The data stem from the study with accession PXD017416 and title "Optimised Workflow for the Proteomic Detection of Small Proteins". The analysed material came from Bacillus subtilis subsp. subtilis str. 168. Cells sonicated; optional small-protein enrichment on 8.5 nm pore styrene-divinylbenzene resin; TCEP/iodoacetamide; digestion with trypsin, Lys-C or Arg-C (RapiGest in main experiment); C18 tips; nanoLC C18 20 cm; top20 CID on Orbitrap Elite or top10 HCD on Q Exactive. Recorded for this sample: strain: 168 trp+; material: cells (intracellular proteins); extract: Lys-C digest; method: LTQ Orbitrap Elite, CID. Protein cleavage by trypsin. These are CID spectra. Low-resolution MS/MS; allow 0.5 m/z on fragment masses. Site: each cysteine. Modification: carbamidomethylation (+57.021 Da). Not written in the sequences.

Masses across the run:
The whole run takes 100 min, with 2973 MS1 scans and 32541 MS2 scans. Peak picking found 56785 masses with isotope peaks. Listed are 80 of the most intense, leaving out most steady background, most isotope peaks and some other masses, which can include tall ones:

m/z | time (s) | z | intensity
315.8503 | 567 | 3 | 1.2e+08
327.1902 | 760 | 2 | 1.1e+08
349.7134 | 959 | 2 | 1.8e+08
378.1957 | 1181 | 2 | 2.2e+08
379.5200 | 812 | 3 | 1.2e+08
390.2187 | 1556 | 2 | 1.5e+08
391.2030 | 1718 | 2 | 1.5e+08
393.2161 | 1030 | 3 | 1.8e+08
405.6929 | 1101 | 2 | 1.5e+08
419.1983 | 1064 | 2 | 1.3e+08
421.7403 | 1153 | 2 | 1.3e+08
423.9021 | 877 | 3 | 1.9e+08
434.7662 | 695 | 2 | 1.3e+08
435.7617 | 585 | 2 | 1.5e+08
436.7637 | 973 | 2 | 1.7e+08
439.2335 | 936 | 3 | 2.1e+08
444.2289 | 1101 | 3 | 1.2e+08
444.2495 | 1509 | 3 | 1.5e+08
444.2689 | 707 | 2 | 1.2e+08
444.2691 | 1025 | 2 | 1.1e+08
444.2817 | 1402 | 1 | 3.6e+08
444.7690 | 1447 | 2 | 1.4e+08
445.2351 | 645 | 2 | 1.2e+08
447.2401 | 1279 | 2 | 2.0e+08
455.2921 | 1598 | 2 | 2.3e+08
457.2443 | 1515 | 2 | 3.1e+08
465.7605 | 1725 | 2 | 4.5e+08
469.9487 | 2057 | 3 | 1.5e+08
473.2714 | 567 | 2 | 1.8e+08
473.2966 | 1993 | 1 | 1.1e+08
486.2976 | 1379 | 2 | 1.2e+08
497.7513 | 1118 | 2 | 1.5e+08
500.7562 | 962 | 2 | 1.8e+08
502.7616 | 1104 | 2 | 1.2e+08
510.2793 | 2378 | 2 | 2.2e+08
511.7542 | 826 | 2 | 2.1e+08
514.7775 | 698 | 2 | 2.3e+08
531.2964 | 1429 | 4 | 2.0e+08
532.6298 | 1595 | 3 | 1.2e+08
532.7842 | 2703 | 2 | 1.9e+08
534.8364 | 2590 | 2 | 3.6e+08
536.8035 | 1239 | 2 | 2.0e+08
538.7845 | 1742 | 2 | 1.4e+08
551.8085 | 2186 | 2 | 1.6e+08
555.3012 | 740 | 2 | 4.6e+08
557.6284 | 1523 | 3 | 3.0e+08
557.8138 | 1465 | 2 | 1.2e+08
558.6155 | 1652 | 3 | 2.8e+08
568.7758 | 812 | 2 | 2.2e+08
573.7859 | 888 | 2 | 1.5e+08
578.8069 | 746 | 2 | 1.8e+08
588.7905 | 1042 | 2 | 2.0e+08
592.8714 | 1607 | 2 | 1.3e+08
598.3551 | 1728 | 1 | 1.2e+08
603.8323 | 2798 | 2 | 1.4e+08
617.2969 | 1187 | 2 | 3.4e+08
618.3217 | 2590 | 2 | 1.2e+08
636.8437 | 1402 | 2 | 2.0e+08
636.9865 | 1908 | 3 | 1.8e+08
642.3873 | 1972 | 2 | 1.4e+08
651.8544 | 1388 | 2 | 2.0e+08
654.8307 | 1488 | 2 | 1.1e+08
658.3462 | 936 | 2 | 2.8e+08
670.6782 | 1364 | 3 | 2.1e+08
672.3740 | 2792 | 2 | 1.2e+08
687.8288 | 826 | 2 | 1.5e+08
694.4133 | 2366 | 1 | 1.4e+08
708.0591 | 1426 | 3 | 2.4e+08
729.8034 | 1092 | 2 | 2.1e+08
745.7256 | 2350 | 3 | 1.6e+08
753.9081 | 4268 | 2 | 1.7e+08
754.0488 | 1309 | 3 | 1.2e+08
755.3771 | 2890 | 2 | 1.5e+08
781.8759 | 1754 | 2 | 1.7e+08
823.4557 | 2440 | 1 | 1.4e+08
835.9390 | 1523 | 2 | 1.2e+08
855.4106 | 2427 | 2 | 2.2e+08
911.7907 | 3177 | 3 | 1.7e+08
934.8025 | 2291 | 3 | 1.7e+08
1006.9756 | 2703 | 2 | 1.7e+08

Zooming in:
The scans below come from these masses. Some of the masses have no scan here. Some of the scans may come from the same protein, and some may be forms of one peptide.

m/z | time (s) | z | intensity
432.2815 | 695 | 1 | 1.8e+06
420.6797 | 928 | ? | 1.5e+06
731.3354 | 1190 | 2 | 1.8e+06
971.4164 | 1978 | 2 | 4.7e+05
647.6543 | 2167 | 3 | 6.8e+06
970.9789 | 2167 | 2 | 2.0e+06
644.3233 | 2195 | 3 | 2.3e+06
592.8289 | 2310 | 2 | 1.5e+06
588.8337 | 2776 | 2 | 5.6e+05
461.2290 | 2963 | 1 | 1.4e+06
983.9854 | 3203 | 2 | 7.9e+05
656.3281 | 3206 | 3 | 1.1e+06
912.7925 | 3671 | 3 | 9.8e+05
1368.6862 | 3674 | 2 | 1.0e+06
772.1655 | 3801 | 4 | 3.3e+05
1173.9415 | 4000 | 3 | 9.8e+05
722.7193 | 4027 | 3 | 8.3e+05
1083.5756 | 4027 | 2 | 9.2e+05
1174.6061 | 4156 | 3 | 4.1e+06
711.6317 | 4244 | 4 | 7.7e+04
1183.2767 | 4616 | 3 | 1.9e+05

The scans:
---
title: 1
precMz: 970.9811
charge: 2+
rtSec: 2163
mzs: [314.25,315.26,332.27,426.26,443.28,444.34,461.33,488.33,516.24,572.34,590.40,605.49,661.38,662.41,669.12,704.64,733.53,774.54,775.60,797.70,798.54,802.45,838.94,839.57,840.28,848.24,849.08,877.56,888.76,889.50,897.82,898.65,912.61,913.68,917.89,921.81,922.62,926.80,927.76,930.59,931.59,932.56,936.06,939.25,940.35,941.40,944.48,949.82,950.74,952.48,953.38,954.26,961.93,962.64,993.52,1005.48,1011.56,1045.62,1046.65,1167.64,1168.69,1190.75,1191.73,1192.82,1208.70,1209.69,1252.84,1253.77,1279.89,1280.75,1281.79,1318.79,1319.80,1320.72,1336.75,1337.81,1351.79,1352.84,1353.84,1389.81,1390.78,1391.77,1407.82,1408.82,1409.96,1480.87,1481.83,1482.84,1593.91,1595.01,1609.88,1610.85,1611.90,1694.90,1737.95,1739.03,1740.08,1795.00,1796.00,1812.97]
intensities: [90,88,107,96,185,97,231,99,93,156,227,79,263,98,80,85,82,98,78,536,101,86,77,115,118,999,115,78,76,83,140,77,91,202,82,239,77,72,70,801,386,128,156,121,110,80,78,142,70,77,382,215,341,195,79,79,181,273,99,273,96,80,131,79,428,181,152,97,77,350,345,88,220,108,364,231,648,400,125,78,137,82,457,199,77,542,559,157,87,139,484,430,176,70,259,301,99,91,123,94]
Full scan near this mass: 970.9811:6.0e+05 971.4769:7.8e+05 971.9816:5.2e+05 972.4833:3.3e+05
Proposed sequence: VFTWAQYDRIAEEQGK (0.99)
Source protein: Isocitrate dehydrogenase [NADP] (icd, P39126)
Peaks accounted for:
y3 +QGK 332.27
y4 +E 461.33
y5 +E 590.40
y6 +A 661.38
y7 +I 774.54
y8 +R 930.59
y9 +D 1045.62
y10 +Y 1208.70
y11 +Q 1336.75
y11++ 669.12
y12 +A 1407.82
y12++ 704.64
y13 +W 1593.91
y13++ 797.70
y14 +T 1694.90
y14++ 848.24
y15++ +F 921.81
b5 605.49
b6 +Q 733.53
b8 +YD 1011.56
b9 +R 1167.64
b10 +I 1280.75
b11 +A 1351.79
b12 +E 1480.87
b13 +E 1609.88
b14 +Q 1737.95
b15 +G 1795.00
y3-H2O 314.25
y4-H2O 443.28
y5-H2O 572.34
y11-H2O 1318.79
y12-H2O 1389.81
y12-NH3 1390.78
y14-H2O++ 838.94
b8-H2O 993.52
y8-H2O or y15-H2O++ 912.61
p-H2O++ 961.93
y6 iso1 662.41
y8 iso1 931.59
y9 iso1 1046.65
b9 iso1 1168.69
y10 iso1 1209.69
b10 iso1 1281.79
y11 iso1 1337.81
b11 iso1 1352.84
y12-NH3 iso1 1391.77
y12 iso1 1408.82
b12 iso1 1481.83
b13 iso1 1610.85
b14 iso1 1739.03
b15 iso1 1796.00

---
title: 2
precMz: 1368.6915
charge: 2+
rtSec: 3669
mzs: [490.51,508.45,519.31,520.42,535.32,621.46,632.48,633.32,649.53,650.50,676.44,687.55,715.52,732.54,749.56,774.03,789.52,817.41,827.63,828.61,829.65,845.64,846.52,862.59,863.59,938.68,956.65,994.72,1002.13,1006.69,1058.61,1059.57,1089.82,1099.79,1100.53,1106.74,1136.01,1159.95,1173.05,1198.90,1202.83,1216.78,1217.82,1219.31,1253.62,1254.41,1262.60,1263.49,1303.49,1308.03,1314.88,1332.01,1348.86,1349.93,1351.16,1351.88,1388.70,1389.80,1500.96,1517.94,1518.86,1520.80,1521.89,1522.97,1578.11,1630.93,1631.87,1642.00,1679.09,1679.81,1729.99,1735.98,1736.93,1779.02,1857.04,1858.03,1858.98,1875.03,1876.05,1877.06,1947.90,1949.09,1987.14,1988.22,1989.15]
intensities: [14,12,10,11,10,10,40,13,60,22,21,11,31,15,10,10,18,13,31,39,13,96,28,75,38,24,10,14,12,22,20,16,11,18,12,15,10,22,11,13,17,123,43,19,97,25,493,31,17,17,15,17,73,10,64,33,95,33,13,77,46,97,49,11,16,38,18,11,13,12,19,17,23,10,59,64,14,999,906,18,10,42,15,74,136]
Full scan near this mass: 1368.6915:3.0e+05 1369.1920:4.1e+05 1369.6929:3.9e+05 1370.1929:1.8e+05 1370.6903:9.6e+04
Proposed sequence: NVPNNPIIPFIEGDGTGPDIWNAASK (0.99)
Source protein: Isocitrate dehydrogenase [NADP] (icd, P39126)
Peaks accounted for:
y6 676.44
y11 1159.95
y12 +G 1216.78
y14 +GD 1388.70
y15 +E 1517.94
y16 +I 1630.93
y18 +PF 1875.03
y19 +I 1988.22
y24++ 1262.60
b8 862.59
b12 1348.86
b14 +GD 1520.80
y18-H2O 1857.04
b8-NH3 845.64
y24-H2O++ or y24-NH3++ 1253.62
b8-NH3 iso1 846.52
b8 iso1 863.59
y12 iso1 1217.82
b12 iso1 1349.93
y14 iso1 1389.80
y15 iso1 1518.86
b14 iso1 1521.89
y16 iso1 1631.87
y18 iso1 1876.05

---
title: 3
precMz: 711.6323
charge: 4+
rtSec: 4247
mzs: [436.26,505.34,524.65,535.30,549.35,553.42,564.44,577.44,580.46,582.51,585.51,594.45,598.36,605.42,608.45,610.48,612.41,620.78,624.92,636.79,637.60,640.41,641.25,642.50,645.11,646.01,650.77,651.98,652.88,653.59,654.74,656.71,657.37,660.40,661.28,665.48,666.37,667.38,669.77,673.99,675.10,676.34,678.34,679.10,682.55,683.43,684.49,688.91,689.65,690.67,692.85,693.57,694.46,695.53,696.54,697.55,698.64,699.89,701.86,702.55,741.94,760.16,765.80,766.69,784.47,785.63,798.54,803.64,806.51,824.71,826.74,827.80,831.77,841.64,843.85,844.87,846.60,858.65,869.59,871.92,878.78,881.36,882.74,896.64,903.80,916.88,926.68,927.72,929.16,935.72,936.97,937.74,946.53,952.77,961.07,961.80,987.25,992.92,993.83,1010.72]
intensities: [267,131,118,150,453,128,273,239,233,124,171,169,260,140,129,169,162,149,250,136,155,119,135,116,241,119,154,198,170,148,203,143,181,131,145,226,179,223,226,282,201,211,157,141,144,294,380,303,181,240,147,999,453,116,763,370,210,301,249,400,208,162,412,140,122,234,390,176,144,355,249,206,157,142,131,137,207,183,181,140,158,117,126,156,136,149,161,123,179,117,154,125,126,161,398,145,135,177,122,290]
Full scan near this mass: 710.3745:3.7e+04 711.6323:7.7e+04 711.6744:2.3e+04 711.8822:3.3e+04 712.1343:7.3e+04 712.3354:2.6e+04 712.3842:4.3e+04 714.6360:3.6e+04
Proposed sequence: DDLQQIISAVRGADLPIDVQFINFR (0.99)
Source protein: Nucleotide-binding protein BSU11020 (yitK, O06746)
Peaks accounted for:
y3 +NFR 436.26
y4 +I 549.35
y5 +F 696.54
y6 +Q 824.71
y15++ 881.36
b13++ 684.49
b15++ +DL 798.54
b17++ +PI 903.80
b18++ +D 961.07
b19++ +V 1010.72
y5 iso1 697.55

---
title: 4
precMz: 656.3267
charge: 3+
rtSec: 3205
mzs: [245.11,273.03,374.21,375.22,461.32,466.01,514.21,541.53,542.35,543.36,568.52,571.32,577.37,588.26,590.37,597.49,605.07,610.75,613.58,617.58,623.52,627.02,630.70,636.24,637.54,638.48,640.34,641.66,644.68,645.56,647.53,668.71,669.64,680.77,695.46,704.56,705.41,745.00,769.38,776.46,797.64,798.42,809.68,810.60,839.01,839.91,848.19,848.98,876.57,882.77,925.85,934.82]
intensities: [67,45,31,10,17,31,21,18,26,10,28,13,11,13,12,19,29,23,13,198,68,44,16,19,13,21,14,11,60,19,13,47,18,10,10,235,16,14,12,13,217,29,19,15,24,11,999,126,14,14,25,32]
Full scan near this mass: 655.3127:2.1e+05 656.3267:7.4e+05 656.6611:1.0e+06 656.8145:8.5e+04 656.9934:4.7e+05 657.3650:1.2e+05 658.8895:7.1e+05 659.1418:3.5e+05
Compared with scan 1, this peptide measures about 26.01 Da heavier. The peaks in common include that scan's y11++, y12++, y13++ and y14++.
Proposed sequence: (+26.02)-VFTWAQYDRIAEEQGK (0.75)
Source protein: Isocitrate dehydrogenase [NADP] (icd, P39126), if the peptide is right
Peaks accounted for:
y8++ 466.01
y10++ +YD 605.07
y11++ +Q 668.71
y12++ +A 704.56
y13++ +W 797.64
y14++ +T 848.19
b2 +(+26.02)-VF 273.03
b3 +T 374.21
y9-H2O++ 514.21
y14-H2O++ 839.01
b4-H2O 542.35
a2 245.11
b3 iso1 375.22
b4-H2O iso1 543.36

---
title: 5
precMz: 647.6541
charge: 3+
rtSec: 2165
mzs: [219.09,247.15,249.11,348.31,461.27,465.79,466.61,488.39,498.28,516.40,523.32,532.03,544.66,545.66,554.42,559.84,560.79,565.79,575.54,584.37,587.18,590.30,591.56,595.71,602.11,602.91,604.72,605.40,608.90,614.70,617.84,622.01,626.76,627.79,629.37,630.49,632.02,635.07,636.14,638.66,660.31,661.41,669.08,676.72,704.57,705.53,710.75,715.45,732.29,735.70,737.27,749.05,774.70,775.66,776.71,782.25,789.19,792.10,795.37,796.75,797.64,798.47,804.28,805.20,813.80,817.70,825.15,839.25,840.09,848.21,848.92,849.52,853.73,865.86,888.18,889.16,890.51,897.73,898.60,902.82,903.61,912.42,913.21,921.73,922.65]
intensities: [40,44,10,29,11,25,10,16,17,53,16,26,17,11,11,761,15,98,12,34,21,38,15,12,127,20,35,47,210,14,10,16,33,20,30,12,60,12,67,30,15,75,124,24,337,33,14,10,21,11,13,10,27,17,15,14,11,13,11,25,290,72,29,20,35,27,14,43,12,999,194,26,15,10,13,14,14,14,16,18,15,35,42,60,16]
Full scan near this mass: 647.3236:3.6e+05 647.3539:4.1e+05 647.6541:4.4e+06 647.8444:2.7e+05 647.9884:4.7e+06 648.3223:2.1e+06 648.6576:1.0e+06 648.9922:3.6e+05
Same neutral mass as scan 1, in a different charge state and at about the same time. Shared peaks include scan 1's b5, y5, y6, y11++, y12++, y13++, y14++ and y15++.
Proposed sequence: VFTWAQYDRIAEEQGK (0.99)
Source protein: Isocitrate dehydrogenase [NADP] (icd, P39126)
Peaks accounted for:
y5 590.30
y6 +A 661.41
y8++ +RI 465.79
y11++ +QYD 669.08
y12++ +A 704.57
y13++ +W 797.64
y14++ +T 848.21
y14+++ 565.79
y15++ +F 921.73
b2 +VF 247.15
b3 +T 348.31
b5 +WA 605.40
b9++ 584.37
y14-H2O+++ 559.84
y15-H2O+++ 608.90
b4-H2O 516.40

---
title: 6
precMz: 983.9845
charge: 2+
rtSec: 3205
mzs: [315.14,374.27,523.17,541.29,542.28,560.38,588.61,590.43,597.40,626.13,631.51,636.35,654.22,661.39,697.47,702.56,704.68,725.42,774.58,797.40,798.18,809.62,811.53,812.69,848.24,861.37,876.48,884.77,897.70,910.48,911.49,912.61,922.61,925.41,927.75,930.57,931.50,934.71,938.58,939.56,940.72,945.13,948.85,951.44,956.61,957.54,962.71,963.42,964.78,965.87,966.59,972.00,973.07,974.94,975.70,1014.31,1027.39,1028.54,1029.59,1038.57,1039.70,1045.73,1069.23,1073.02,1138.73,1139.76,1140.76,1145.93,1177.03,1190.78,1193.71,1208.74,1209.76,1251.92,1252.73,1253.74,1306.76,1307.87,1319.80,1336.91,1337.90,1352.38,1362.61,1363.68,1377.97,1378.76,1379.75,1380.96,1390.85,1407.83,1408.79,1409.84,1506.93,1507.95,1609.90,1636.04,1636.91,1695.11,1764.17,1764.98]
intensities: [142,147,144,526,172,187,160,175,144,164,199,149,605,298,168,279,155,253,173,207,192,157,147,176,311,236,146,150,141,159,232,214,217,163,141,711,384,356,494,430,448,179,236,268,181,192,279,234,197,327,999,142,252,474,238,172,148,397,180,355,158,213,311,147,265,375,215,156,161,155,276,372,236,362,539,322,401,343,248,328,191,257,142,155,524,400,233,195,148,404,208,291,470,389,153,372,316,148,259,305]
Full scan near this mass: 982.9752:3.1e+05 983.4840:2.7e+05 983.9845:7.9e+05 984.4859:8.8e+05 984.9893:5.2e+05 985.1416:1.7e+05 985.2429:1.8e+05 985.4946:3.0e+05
Compared with scan 1, the neutral mass is about 26.01 Da heavier. The peaks in common include scan 1's y8, y9, y10, y11, y12, y12++, y14 and y14++. Shifted by that mass: scan 1's b5 to 631.51, b9 to 1193.71, b10 to 1306.76, b11 to 1377.97, b12 to 1506.93.
Proposed sequence: (+26.02)-VFTWAQYDRIAEEQGK (0.80)
Source protein: Isocitrate dehydrogenase [NADP] (icd, P39126), if the peptide is right
Peaks accounted for:
y5 590.43
y6 +A 661.39
y7 +I 774.58
y8 +R 930.57
y9 +D 1045.73
y10 +Y 1208.74
y11 +Q 1336.91
y12 +A 1407.83
y12++ 704.68
y14 +TW 1695.11
y14++ 848.24
b3 +(+26.02)-VFT 374.27
b4 +W 560.38
b5 +A 631.51
b7 +QY 922.61
b9 +DR 1193.71
b10 +I 1306.76
b10++ 654.22
b11 +A 1377.97
b12 +E 1506.93
b13 +E 1636.04
b14 +Q 1764.17
y10-H2O 1190.78
y11-NH3 1319.80
y12-NH3 1390.85
p-H2O++ 974.94
y8 iso1 931.50
y10 iso1 1209.76
b10 iso1 1307.87
y11 iso1 1337.90
y12 iso1 1408.79
b12 iso1 1507.95
b13 iso1 1636.91
b14 iso1 1764.98

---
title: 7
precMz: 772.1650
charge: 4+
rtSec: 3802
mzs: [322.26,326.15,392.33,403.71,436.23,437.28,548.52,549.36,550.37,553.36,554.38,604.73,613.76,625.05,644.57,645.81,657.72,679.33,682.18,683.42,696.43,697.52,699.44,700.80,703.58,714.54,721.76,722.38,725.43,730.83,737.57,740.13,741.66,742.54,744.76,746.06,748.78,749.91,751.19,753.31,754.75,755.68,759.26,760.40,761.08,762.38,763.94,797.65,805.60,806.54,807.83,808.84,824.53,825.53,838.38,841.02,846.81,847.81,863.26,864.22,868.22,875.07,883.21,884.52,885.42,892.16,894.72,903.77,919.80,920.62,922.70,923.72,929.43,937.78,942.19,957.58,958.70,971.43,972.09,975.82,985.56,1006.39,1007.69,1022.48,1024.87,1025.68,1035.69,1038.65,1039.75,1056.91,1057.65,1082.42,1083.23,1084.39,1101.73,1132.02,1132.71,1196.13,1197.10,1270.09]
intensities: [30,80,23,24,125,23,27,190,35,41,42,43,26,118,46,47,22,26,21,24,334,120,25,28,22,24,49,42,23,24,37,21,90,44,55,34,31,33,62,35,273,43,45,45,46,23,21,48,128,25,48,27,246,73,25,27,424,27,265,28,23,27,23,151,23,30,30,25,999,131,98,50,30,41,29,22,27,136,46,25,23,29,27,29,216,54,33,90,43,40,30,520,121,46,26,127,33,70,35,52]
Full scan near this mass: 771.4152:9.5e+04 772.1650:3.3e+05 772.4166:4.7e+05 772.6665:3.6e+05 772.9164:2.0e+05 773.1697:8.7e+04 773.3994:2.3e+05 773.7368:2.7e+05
Compared with scan 3, the neutral mass is about 242.13 Da heavier. Recurring here: scan 3's y3, y4, y5 and y6. Moved by the same mass, divided by the ion's charge: scan 3's b13++ to 805.60 (b15++ here), b15++ to 919.80 (b17++ here), b17++ to 1024.87 (b19++ here), b18++ to 1082.42 (b20++ here), b19++ to 1132.02 (b21++ here).
Proposed sequence: NKDDLQQIISAVRGADLPIDVQFINFR (0.99)
Source protein: Nucleotide-binding protein BSU11020 (yitK, O06746)
Peaks accounted for:
y2 +FR 322.26
y3 +N 436.23
y4 +I 549.36
y5 +F 696.43
y6 +Q 824.53
y8 +DV 1038.65
y10++ +PI 625.05
b13++ 741.66
b15++ +GA 805.60
b16++ +D 863.26
b17++ +L 919.80
b19++ +PI 1024.87
b20++ +D 1082.42
b21++ +V 1132.02
b21+++ 754.75
b23+++ +QF 846.81
b24+++ +I 884.52
b26+++ +NF 971.43
y3 iso1 437.28
y4 iso1 550.37
y5 iso1 697.52
y6 iso1 825.53
y8 iso1 1039.75

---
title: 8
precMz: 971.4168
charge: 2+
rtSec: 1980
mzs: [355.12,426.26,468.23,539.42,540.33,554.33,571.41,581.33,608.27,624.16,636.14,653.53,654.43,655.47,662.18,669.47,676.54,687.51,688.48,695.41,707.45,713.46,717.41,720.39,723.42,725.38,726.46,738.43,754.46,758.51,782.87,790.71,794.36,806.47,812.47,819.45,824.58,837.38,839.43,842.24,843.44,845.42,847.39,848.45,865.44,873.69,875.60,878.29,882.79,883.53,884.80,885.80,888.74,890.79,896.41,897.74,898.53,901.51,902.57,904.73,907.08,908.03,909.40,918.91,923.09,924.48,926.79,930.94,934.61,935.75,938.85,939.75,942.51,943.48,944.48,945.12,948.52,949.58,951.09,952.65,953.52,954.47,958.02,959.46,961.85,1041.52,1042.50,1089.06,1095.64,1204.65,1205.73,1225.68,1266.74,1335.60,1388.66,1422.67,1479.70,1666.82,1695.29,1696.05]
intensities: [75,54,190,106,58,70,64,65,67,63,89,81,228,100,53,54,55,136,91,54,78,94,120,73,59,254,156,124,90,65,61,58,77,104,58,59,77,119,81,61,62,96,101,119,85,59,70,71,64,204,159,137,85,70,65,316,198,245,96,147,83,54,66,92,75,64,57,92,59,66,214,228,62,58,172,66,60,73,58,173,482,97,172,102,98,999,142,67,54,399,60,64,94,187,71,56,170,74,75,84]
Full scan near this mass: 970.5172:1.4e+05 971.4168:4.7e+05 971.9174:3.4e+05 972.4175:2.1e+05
Proposed sequence: M(+15.99)VSEGSMYPVQYYDEK (0.99)
Source protein: Uncharacterized protein YbyB (ybyB, O31441)
Peaks accounted for:
y4 554.33
y5 +Y 717.41
y6 +Q 845.42
y7 +V 944.48
y8 +P 1041.52
y9 +Y 1204.65
y10 +M 1335.60
y11 +S 1422.67
y12 +G 1479.70
y14++ +SE 848.45
y15++ +V 897.74
b7 738.43
b8 +Y 901.51
b11 +PVQ 1225.68
b12 +Y 1388.66
b14 +YD 1666.82
y14-H2O++ 839.43
b7-H2O 720.39
b8 iso1 902.57
y8 iso1 1042.50
y9 iso1 1205.73

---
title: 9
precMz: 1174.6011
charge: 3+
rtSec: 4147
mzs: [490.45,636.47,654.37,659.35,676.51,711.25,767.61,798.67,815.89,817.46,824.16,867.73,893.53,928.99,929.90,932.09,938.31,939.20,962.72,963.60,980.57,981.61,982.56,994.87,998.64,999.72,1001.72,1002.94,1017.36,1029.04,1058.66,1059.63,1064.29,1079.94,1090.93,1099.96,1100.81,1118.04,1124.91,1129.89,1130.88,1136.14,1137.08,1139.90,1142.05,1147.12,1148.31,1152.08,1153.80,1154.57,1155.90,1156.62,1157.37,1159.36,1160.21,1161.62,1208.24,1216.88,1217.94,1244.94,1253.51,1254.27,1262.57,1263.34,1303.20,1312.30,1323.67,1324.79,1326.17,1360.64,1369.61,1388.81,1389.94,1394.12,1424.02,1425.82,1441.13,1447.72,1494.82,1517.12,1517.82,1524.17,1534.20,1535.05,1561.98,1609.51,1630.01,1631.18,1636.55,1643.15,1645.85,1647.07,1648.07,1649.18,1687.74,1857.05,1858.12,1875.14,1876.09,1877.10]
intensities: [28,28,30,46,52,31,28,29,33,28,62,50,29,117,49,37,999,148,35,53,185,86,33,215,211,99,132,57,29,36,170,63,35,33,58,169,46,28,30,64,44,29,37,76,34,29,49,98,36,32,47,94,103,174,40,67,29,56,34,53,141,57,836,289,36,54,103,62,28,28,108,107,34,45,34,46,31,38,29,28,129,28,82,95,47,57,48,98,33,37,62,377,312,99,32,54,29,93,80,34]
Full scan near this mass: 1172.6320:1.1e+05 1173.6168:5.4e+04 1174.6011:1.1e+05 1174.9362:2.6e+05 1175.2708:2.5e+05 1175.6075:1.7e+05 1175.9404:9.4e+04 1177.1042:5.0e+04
Compared with scan 2, this peptide measures about 785.41 Da heavier. The peaks in common include scan 2's y6, y12, y14, y15, y18 and y24++.
Proposed sequence: ITVSN(+0.98)GVLNVPN(+0.98)NPIIPFIEGDGTGPDIWNAASK (0.60) / ITVSN(+0.98)GVLNVPNN(+0.98)PIIPFIEGDGTGPDIWNAASK (0.20) / ITVSNGVLN(+0.98)VPN(+0.98)NPIIPFIEGDGTGPDIWNAASK (0.15)
Source protein: Isocitrate dehydrogenase [NADP] (icd, P39126)
Peaks accounted for (best match):
y5 490.45
y6 +W 676.51
y9 +PDI 1001.72
y10 +G 1058.66
y12 +GT 1216.88
y14 +GD 1388.81
y15 +E 1517.82
y18 +PFI 1875.14
y18++ 938.31
y19++ +I 994.87
y21++ +PI 1099.96
y22++ +N 1156.62
y24++ +PN(+0.98) 1262.57
y25++ +V 1312.30
y26++ +N 1369.61
y27++ +L 1425.82
b10 998.64
b15 1535.05
b22++ 1153.80
b28++ 1424.02
b31++ +WNA 1609.51
b8-H2O 767.61
b10-H2O 980.57
b16-H2O 1630.01
y16 or b16-NH3 1631.18
b10-H2O iso1 981.61
b10 iso1 999.72
y10 iso1 1059.63
y12 iso1 1217.94
y14 iso1 1389.94
y18 iso1 1876.09

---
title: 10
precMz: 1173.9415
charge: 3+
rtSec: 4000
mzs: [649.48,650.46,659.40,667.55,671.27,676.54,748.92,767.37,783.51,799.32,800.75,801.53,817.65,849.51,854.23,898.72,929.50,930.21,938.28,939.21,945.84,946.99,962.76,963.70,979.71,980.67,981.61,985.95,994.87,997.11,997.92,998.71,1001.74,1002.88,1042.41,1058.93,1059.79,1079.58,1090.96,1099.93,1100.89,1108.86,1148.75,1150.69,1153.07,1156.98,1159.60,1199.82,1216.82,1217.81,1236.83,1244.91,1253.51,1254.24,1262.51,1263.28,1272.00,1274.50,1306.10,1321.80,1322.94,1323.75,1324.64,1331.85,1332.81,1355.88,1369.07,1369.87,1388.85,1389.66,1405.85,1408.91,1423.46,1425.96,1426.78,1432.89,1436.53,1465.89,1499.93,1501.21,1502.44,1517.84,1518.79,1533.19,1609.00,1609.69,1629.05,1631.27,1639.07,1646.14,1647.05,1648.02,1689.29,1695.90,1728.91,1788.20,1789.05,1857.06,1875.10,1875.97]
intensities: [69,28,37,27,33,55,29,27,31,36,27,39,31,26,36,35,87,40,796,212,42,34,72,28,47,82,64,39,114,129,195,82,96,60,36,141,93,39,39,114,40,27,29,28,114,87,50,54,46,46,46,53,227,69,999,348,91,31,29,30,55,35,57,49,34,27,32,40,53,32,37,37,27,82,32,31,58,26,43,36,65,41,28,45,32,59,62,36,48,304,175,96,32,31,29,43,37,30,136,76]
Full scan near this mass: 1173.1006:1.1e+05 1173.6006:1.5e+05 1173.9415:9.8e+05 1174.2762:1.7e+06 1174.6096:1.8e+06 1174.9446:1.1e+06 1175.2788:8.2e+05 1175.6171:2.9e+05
Against scan 2, the neutral mass is about 783.43 Da heavier. The peaks in common include scan 2's y6, y12, y14, y15, y18 and y24++. Shifted by that mass: that scan's b8 to 1646.14 (b16 here).
Proposed sequence: ITVSNGVLNVPNNPIIPFIEGDGTGPDIWNAASK (0.99)
Source protein: Isocitrate dehydrogenase [NADP] (icd, P39126)
Peaks accounted for:
y6 676.54
y9 +PDI 1001.74
y10 +G 1058.93
y12 +GT 1216.82
y13 +D 1331.85
y14 +G 1388.85
y15 +E 1517.84
y18 +PFI 1875.10
y18++ 938.28
y19++ +I 994.87
y21++ +PI 1099.93
y22++ +N 1156.98
y24++ +PN 1262.51
y26++ +NV 1369.07
b9 898.72
b10 +V 997.92
b13 +PNN 1322.94
b16 +PII 1646.14
b22++ 1153.07
y24-H2O++ 1253.51
b10-H2O 979.71
b10-NH3 980.67
b10-NH3 iso1 981.61
y9 iso1 1002.88
y10 iso1 1059.79
b13 iso1 1323.75
y13 iso1 1332.81
y14 iso1 1389.66
y15 iso1 1518.79
b16 iso1 1647.05
y18 iso1 1875.97

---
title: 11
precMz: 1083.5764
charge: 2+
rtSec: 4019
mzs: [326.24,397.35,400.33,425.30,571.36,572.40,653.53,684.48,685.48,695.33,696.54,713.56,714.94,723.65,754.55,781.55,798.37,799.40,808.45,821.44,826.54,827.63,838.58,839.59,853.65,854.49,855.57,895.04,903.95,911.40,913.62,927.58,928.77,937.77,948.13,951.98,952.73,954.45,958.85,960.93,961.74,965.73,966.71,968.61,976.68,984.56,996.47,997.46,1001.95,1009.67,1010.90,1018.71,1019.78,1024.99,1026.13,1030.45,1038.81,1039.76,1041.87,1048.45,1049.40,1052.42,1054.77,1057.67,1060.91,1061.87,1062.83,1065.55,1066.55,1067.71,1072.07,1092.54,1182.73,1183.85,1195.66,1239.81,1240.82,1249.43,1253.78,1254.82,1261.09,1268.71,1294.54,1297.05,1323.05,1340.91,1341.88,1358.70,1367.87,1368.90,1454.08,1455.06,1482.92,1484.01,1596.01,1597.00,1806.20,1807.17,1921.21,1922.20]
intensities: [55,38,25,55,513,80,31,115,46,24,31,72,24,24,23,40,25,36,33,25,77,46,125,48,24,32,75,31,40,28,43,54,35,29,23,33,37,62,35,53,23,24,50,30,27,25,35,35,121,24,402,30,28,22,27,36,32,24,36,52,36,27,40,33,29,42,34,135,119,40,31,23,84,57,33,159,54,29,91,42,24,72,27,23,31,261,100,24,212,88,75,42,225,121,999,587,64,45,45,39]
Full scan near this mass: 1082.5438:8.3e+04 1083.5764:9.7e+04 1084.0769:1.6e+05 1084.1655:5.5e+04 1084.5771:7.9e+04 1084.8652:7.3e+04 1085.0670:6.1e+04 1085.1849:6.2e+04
Proposed sequence: DDLQQIISAVRGADLPIDVQ (0.99)
Source protein: Nucleotide-binding protein BSU11020 (yitK, O06746)
Peaks accounted for:
y5 571.36
y6 +L 684.48
y9 +GAD 927.58
y11 +VR 1182.73
y12 +A 1253.78
y13 +S 1340.91
y14 +I 1454.08
b6 713.56
b7 +I 826.54
b8 +S 913.62
b9 +A 984.56
b11 +VR 1239.81
b13 +GA 1367.87
b14 +D 1482.92
b15 +L 1596.01
b18 +PID 1921.21
b19++ +V 1010.90
y7-H2O 781.55
y8-NH3 853.65
b3-H2O 326.24
b6-NH3 696.54
b7-H2O 808.45
b9-H2O 966.71
b10-H2O 1065.55
b7 iso1 827.63
y9 iso1 928.77
y11 iso1 1183.85
b11 iso1 1240.82
y12 iso1 1254.82
y13 iso1 1341.88
b13 iso1 1368.90
y14 iso1 1455.06
b14 iso1 1484.01
b15 iso1 1597.00
b18 iso1 1922.20

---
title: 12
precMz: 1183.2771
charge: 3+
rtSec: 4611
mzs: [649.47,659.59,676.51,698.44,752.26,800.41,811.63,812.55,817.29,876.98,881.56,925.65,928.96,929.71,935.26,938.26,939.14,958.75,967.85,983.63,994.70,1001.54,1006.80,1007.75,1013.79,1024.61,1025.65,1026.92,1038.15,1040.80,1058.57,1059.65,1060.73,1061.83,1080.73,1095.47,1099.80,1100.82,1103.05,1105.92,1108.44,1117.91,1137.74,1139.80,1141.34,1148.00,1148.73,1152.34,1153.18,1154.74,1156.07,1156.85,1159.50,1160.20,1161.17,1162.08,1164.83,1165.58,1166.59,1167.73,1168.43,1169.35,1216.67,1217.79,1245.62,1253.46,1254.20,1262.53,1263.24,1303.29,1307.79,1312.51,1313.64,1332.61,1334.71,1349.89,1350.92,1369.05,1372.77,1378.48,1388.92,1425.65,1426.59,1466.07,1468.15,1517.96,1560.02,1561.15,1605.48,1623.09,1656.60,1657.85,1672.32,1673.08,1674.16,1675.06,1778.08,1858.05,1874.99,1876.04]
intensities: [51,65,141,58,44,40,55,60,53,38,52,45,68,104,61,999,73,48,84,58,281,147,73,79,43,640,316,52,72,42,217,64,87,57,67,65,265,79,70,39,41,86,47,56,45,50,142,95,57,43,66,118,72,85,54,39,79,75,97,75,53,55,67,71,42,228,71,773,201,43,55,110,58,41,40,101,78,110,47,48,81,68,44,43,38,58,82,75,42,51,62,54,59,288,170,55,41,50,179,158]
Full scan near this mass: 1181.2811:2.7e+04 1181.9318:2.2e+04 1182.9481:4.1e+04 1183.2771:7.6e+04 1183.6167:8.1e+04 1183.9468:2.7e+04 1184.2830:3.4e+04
Proposed sequence: (+27.99)-ITVSNGVLNVPNNPIIPFIEGDGTGPDIWNAASK (0.35)
Source protein: Isocitrate dehydrogenase [NADP] (icd, P39126), if the peptide is right
Peaks accounted for:
y6 676.51
y9 +PDI 1001.54
y10 +G 1058.57
y12 +GT 1216.67
y14 +GD 1388.92
y18 1874.99
y18++ 938.26
y19++ +I 994.70
y21++ +PI 1099.80
y22++ +N 1156.85
y24++ +PN 1262.53
y26++ +NV 1369.05
b8 812.55
b20++ 1080.73
b22++ +GD 1166.59
y10 iso1 1059.65
y18 iso1 1876.04

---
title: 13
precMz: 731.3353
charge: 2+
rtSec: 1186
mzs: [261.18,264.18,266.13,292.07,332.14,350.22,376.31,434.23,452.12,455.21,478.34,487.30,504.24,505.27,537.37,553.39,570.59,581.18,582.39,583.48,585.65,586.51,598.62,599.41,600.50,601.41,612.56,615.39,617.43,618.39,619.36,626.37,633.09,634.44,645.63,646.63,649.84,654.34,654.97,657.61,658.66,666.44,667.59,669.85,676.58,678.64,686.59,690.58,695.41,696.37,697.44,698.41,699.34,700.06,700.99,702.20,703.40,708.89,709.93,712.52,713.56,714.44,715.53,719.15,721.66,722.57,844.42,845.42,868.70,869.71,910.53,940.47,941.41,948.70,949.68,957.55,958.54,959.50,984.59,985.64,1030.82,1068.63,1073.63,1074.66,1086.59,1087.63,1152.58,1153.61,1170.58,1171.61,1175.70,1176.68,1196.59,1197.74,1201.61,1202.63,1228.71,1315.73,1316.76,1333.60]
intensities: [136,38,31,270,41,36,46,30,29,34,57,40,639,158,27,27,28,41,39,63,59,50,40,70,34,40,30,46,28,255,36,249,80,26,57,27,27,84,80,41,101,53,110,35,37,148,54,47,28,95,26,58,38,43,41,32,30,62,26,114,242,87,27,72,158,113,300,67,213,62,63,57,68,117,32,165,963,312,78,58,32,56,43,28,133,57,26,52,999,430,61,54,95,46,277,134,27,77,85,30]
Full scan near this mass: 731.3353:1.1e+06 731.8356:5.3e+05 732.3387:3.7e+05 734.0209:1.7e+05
Proposed sequence: no reliable match

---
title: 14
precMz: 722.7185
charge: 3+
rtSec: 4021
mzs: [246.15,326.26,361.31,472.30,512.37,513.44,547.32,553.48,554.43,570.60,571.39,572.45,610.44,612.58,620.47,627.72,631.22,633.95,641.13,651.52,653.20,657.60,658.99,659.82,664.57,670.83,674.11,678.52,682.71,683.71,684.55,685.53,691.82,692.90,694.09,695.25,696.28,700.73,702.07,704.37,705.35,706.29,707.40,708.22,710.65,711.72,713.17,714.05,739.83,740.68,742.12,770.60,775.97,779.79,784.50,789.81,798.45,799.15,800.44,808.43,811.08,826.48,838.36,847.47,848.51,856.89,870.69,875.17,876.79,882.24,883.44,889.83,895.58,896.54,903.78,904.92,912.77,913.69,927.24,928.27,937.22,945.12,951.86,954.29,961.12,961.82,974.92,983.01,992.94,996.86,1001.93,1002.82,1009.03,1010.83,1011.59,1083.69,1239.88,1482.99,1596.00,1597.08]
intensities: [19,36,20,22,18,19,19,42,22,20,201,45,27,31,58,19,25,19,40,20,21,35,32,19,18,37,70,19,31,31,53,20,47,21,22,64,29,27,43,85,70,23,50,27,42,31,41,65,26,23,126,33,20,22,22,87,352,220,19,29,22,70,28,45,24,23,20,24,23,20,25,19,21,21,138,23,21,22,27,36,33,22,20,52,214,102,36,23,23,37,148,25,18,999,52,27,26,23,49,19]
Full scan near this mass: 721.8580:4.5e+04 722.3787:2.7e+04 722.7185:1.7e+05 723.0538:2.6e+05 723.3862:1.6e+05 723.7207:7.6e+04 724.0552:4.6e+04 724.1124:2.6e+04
The same neutral mass as scan 11, in a different charge state and at about the same time. Shared peaks include scan 11's b7, b8, b11, b14, b15, b19++ and y5.
Proposed sequence: DDLQQIISAVRGADLPIDVQ (0.99)
Source protein: Nucleotide-binding protein BSU11020 (yitK, O06746)
Peaks accounted for:
y3 +DVQ 361.31
y5 +PI 571.39
b4 472.30
b7 +QII 826.48
b8 +S 913.69
b11 +AVR 1239.88
b11++ 620.47
b14 +GAD 1482.99
b14++ 742.12
b15 +L 1596.00
b15++ 798.45
b17++ +PI 903.78
b18++ +D 961.12
b19++ +V 1010.83
b3-H2O 326.26
b15-H2O++ 789.81
b19-H2O++ 1001.93
y5 iso1 572.45
b15 iso1 1597.08

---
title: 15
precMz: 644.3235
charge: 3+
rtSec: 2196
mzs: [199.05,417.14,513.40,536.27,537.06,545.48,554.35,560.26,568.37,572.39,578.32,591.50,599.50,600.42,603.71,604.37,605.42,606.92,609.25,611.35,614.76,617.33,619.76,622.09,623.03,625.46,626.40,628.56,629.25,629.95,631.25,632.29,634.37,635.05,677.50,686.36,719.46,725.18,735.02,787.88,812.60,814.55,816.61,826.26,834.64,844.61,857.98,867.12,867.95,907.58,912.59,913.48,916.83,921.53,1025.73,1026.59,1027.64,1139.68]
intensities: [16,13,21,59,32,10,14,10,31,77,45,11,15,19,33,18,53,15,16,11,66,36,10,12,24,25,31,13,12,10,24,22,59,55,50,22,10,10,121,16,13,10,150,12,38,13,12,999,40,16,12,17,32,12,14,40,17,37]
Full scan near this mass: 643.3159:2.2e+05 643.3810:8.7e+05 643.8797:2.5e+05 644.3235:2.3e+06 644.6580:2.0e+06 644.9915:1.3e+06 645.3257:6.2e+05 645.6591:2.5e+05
Proposed sequence: VVTYDFARLM(+15.99)DGATEVK (0.99)
Source protein: Isocitrate dehydrogenase [NADP] (icd, P39126)
Peaks accounted for:
y10++ 568.37
y11++ +A 603.71
y12++ +F 677.50
y13++ +D 735.02
y14++ +Y 816.61
y15++ +T 867.12
b5 578.32

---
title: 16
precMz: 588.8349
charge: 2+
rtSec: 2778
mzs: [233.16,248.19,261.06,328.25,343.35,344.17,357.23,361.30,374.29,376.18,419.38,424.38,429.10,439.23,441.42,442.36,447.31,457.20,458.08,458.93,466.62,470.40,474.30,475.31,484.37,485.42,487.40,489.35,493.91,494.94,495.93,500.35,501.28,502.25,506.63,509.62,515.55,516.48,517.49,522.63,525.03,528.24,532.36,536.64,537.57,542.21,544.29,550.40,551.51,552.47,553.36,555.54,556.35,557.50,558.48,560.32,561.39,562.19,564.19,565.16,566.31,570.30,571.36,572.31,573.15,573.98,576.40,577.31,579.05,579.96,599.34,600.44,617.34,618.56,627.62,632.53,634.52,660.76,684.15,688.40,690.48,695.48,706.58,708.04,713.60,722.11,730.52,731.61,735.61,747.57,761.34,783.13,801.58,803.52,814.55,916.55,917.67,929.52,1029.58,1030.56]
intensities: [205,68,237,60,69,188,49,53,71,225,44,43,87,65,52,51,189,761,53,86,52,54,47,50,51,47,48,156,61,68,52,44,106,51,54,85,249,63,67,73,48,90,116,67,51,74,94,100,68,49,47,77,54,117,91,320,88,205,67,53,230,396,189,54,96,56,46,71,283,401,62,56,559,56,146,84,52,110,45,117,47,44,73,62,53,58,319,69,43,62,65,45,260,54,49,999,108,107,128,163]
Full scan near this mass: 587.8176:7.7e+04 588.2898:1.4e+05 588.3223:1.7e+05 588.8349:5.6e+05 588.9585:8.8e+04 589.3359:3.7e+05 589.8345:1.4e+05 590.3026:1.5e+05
Proposed sequence: FLDAIQQLTK (0.99)
Source protein: SPbeta prophage-derived uncharacterized protein YonU (yonU, O31940)
Peaks accounted for:
y2 +TK 248.19
y3 +L 361.30
y4 +Q 489.35
y5 +Q 617.34
y6 +I 730.52
y7 +A 801.58
y8 +D 916.55
y8++ 458.93
y9 +L 1029.58
y9++ 515.55
b2 +FL 261.06
b3 +D 376.18
b4 +A 447.31
b5 +I 560.32
b6 +Q 688.40
b8 +QL 929.52
b9 +T 1030.56
y3-NH3 344.17
y5-H2O 599.34
a2 233.16
a5 532.36
p-H2O++ 579.96
b5 iso1 561.39
y6 iso1 731.61
y8 iso1 917.67

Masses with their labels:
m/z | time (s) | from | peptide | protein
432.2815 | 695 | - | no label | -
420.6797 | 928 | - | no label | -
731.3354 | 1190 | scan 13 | no label | -
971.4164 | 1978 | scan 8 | M(+15.99)VSEGSMYPVQYYDEK | ybyB
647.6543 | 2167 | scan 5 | VFTWAQYDRIAEEQGK | icd
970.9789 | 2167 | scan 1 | VFTWAQYDRIAEEQGK | icd
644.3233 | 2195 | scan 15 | VVTYDFARLM(+15.99)DGATEVK | icd
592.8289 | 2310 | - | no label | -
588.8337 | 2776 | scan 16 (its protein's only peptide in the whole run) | FLDAIQQLTK | yonU (rests on one peptide)
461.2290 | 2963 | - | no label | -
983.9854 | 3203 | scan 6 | (+26.02)-VFTWAQYDRIAEEQGK (uncertain) | icd, if the peptide is right
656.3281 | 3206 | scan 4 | (+26.02)-VFTWAQYDRIAEEQGK (uncertain) | icd, if the peptide is right
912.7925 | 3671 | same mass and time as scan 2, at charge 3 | NVPNNPIIPFIEGDGTGPDIWNAASK | icd
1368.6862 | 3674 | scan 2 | NVPNNPIIPFIEGDGTGPDIWNAASK | icd
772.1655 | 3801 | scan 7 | NKDDLQQIISAVRGADLPIDVQFINFR | yitK
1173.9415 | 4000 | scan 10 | ITVSNGVLNVPNNPIIPFIEGDGTGPDIWNAASK | icd
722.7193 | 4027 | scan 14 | DDLQQIISAVRGADLPIDVQ | yitK
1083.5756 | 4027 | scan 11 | DDLQQIISAVRGADLPIDVQ | yitK
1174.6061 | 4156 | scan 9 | ITVSN(+0.98)GVLNVPN(+0.98)NPIIPFIEGDGTGPDIWNAASK (site uncertain) | icd
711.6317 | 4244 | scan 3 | DDLQQIISAVRGADLPIDVQFINFR | yitK
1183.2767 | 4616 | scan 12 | (+27.99)-ITVSNGVLNVPNNPIIPFIEGDGTGPDIWNAASK (only a guess) | icd, if the peptide is right

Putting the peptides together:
- Scans 1, 2, 5, 9, 10 and 15: 4 peptides of Isocitrate dehydrogenase [NADP] (icd, P39126). These scans cover residues 7-40, 248-263 and 394-410 of its 423 residues. Scans 4, 6 and 12 may belong here too.
- Scans 3, 7, 11 and 14: 3 peptides of Nucleotide-binding protein BSU11020 (yitK, O06746). These scans cover residues 137-163 of its 163 residues.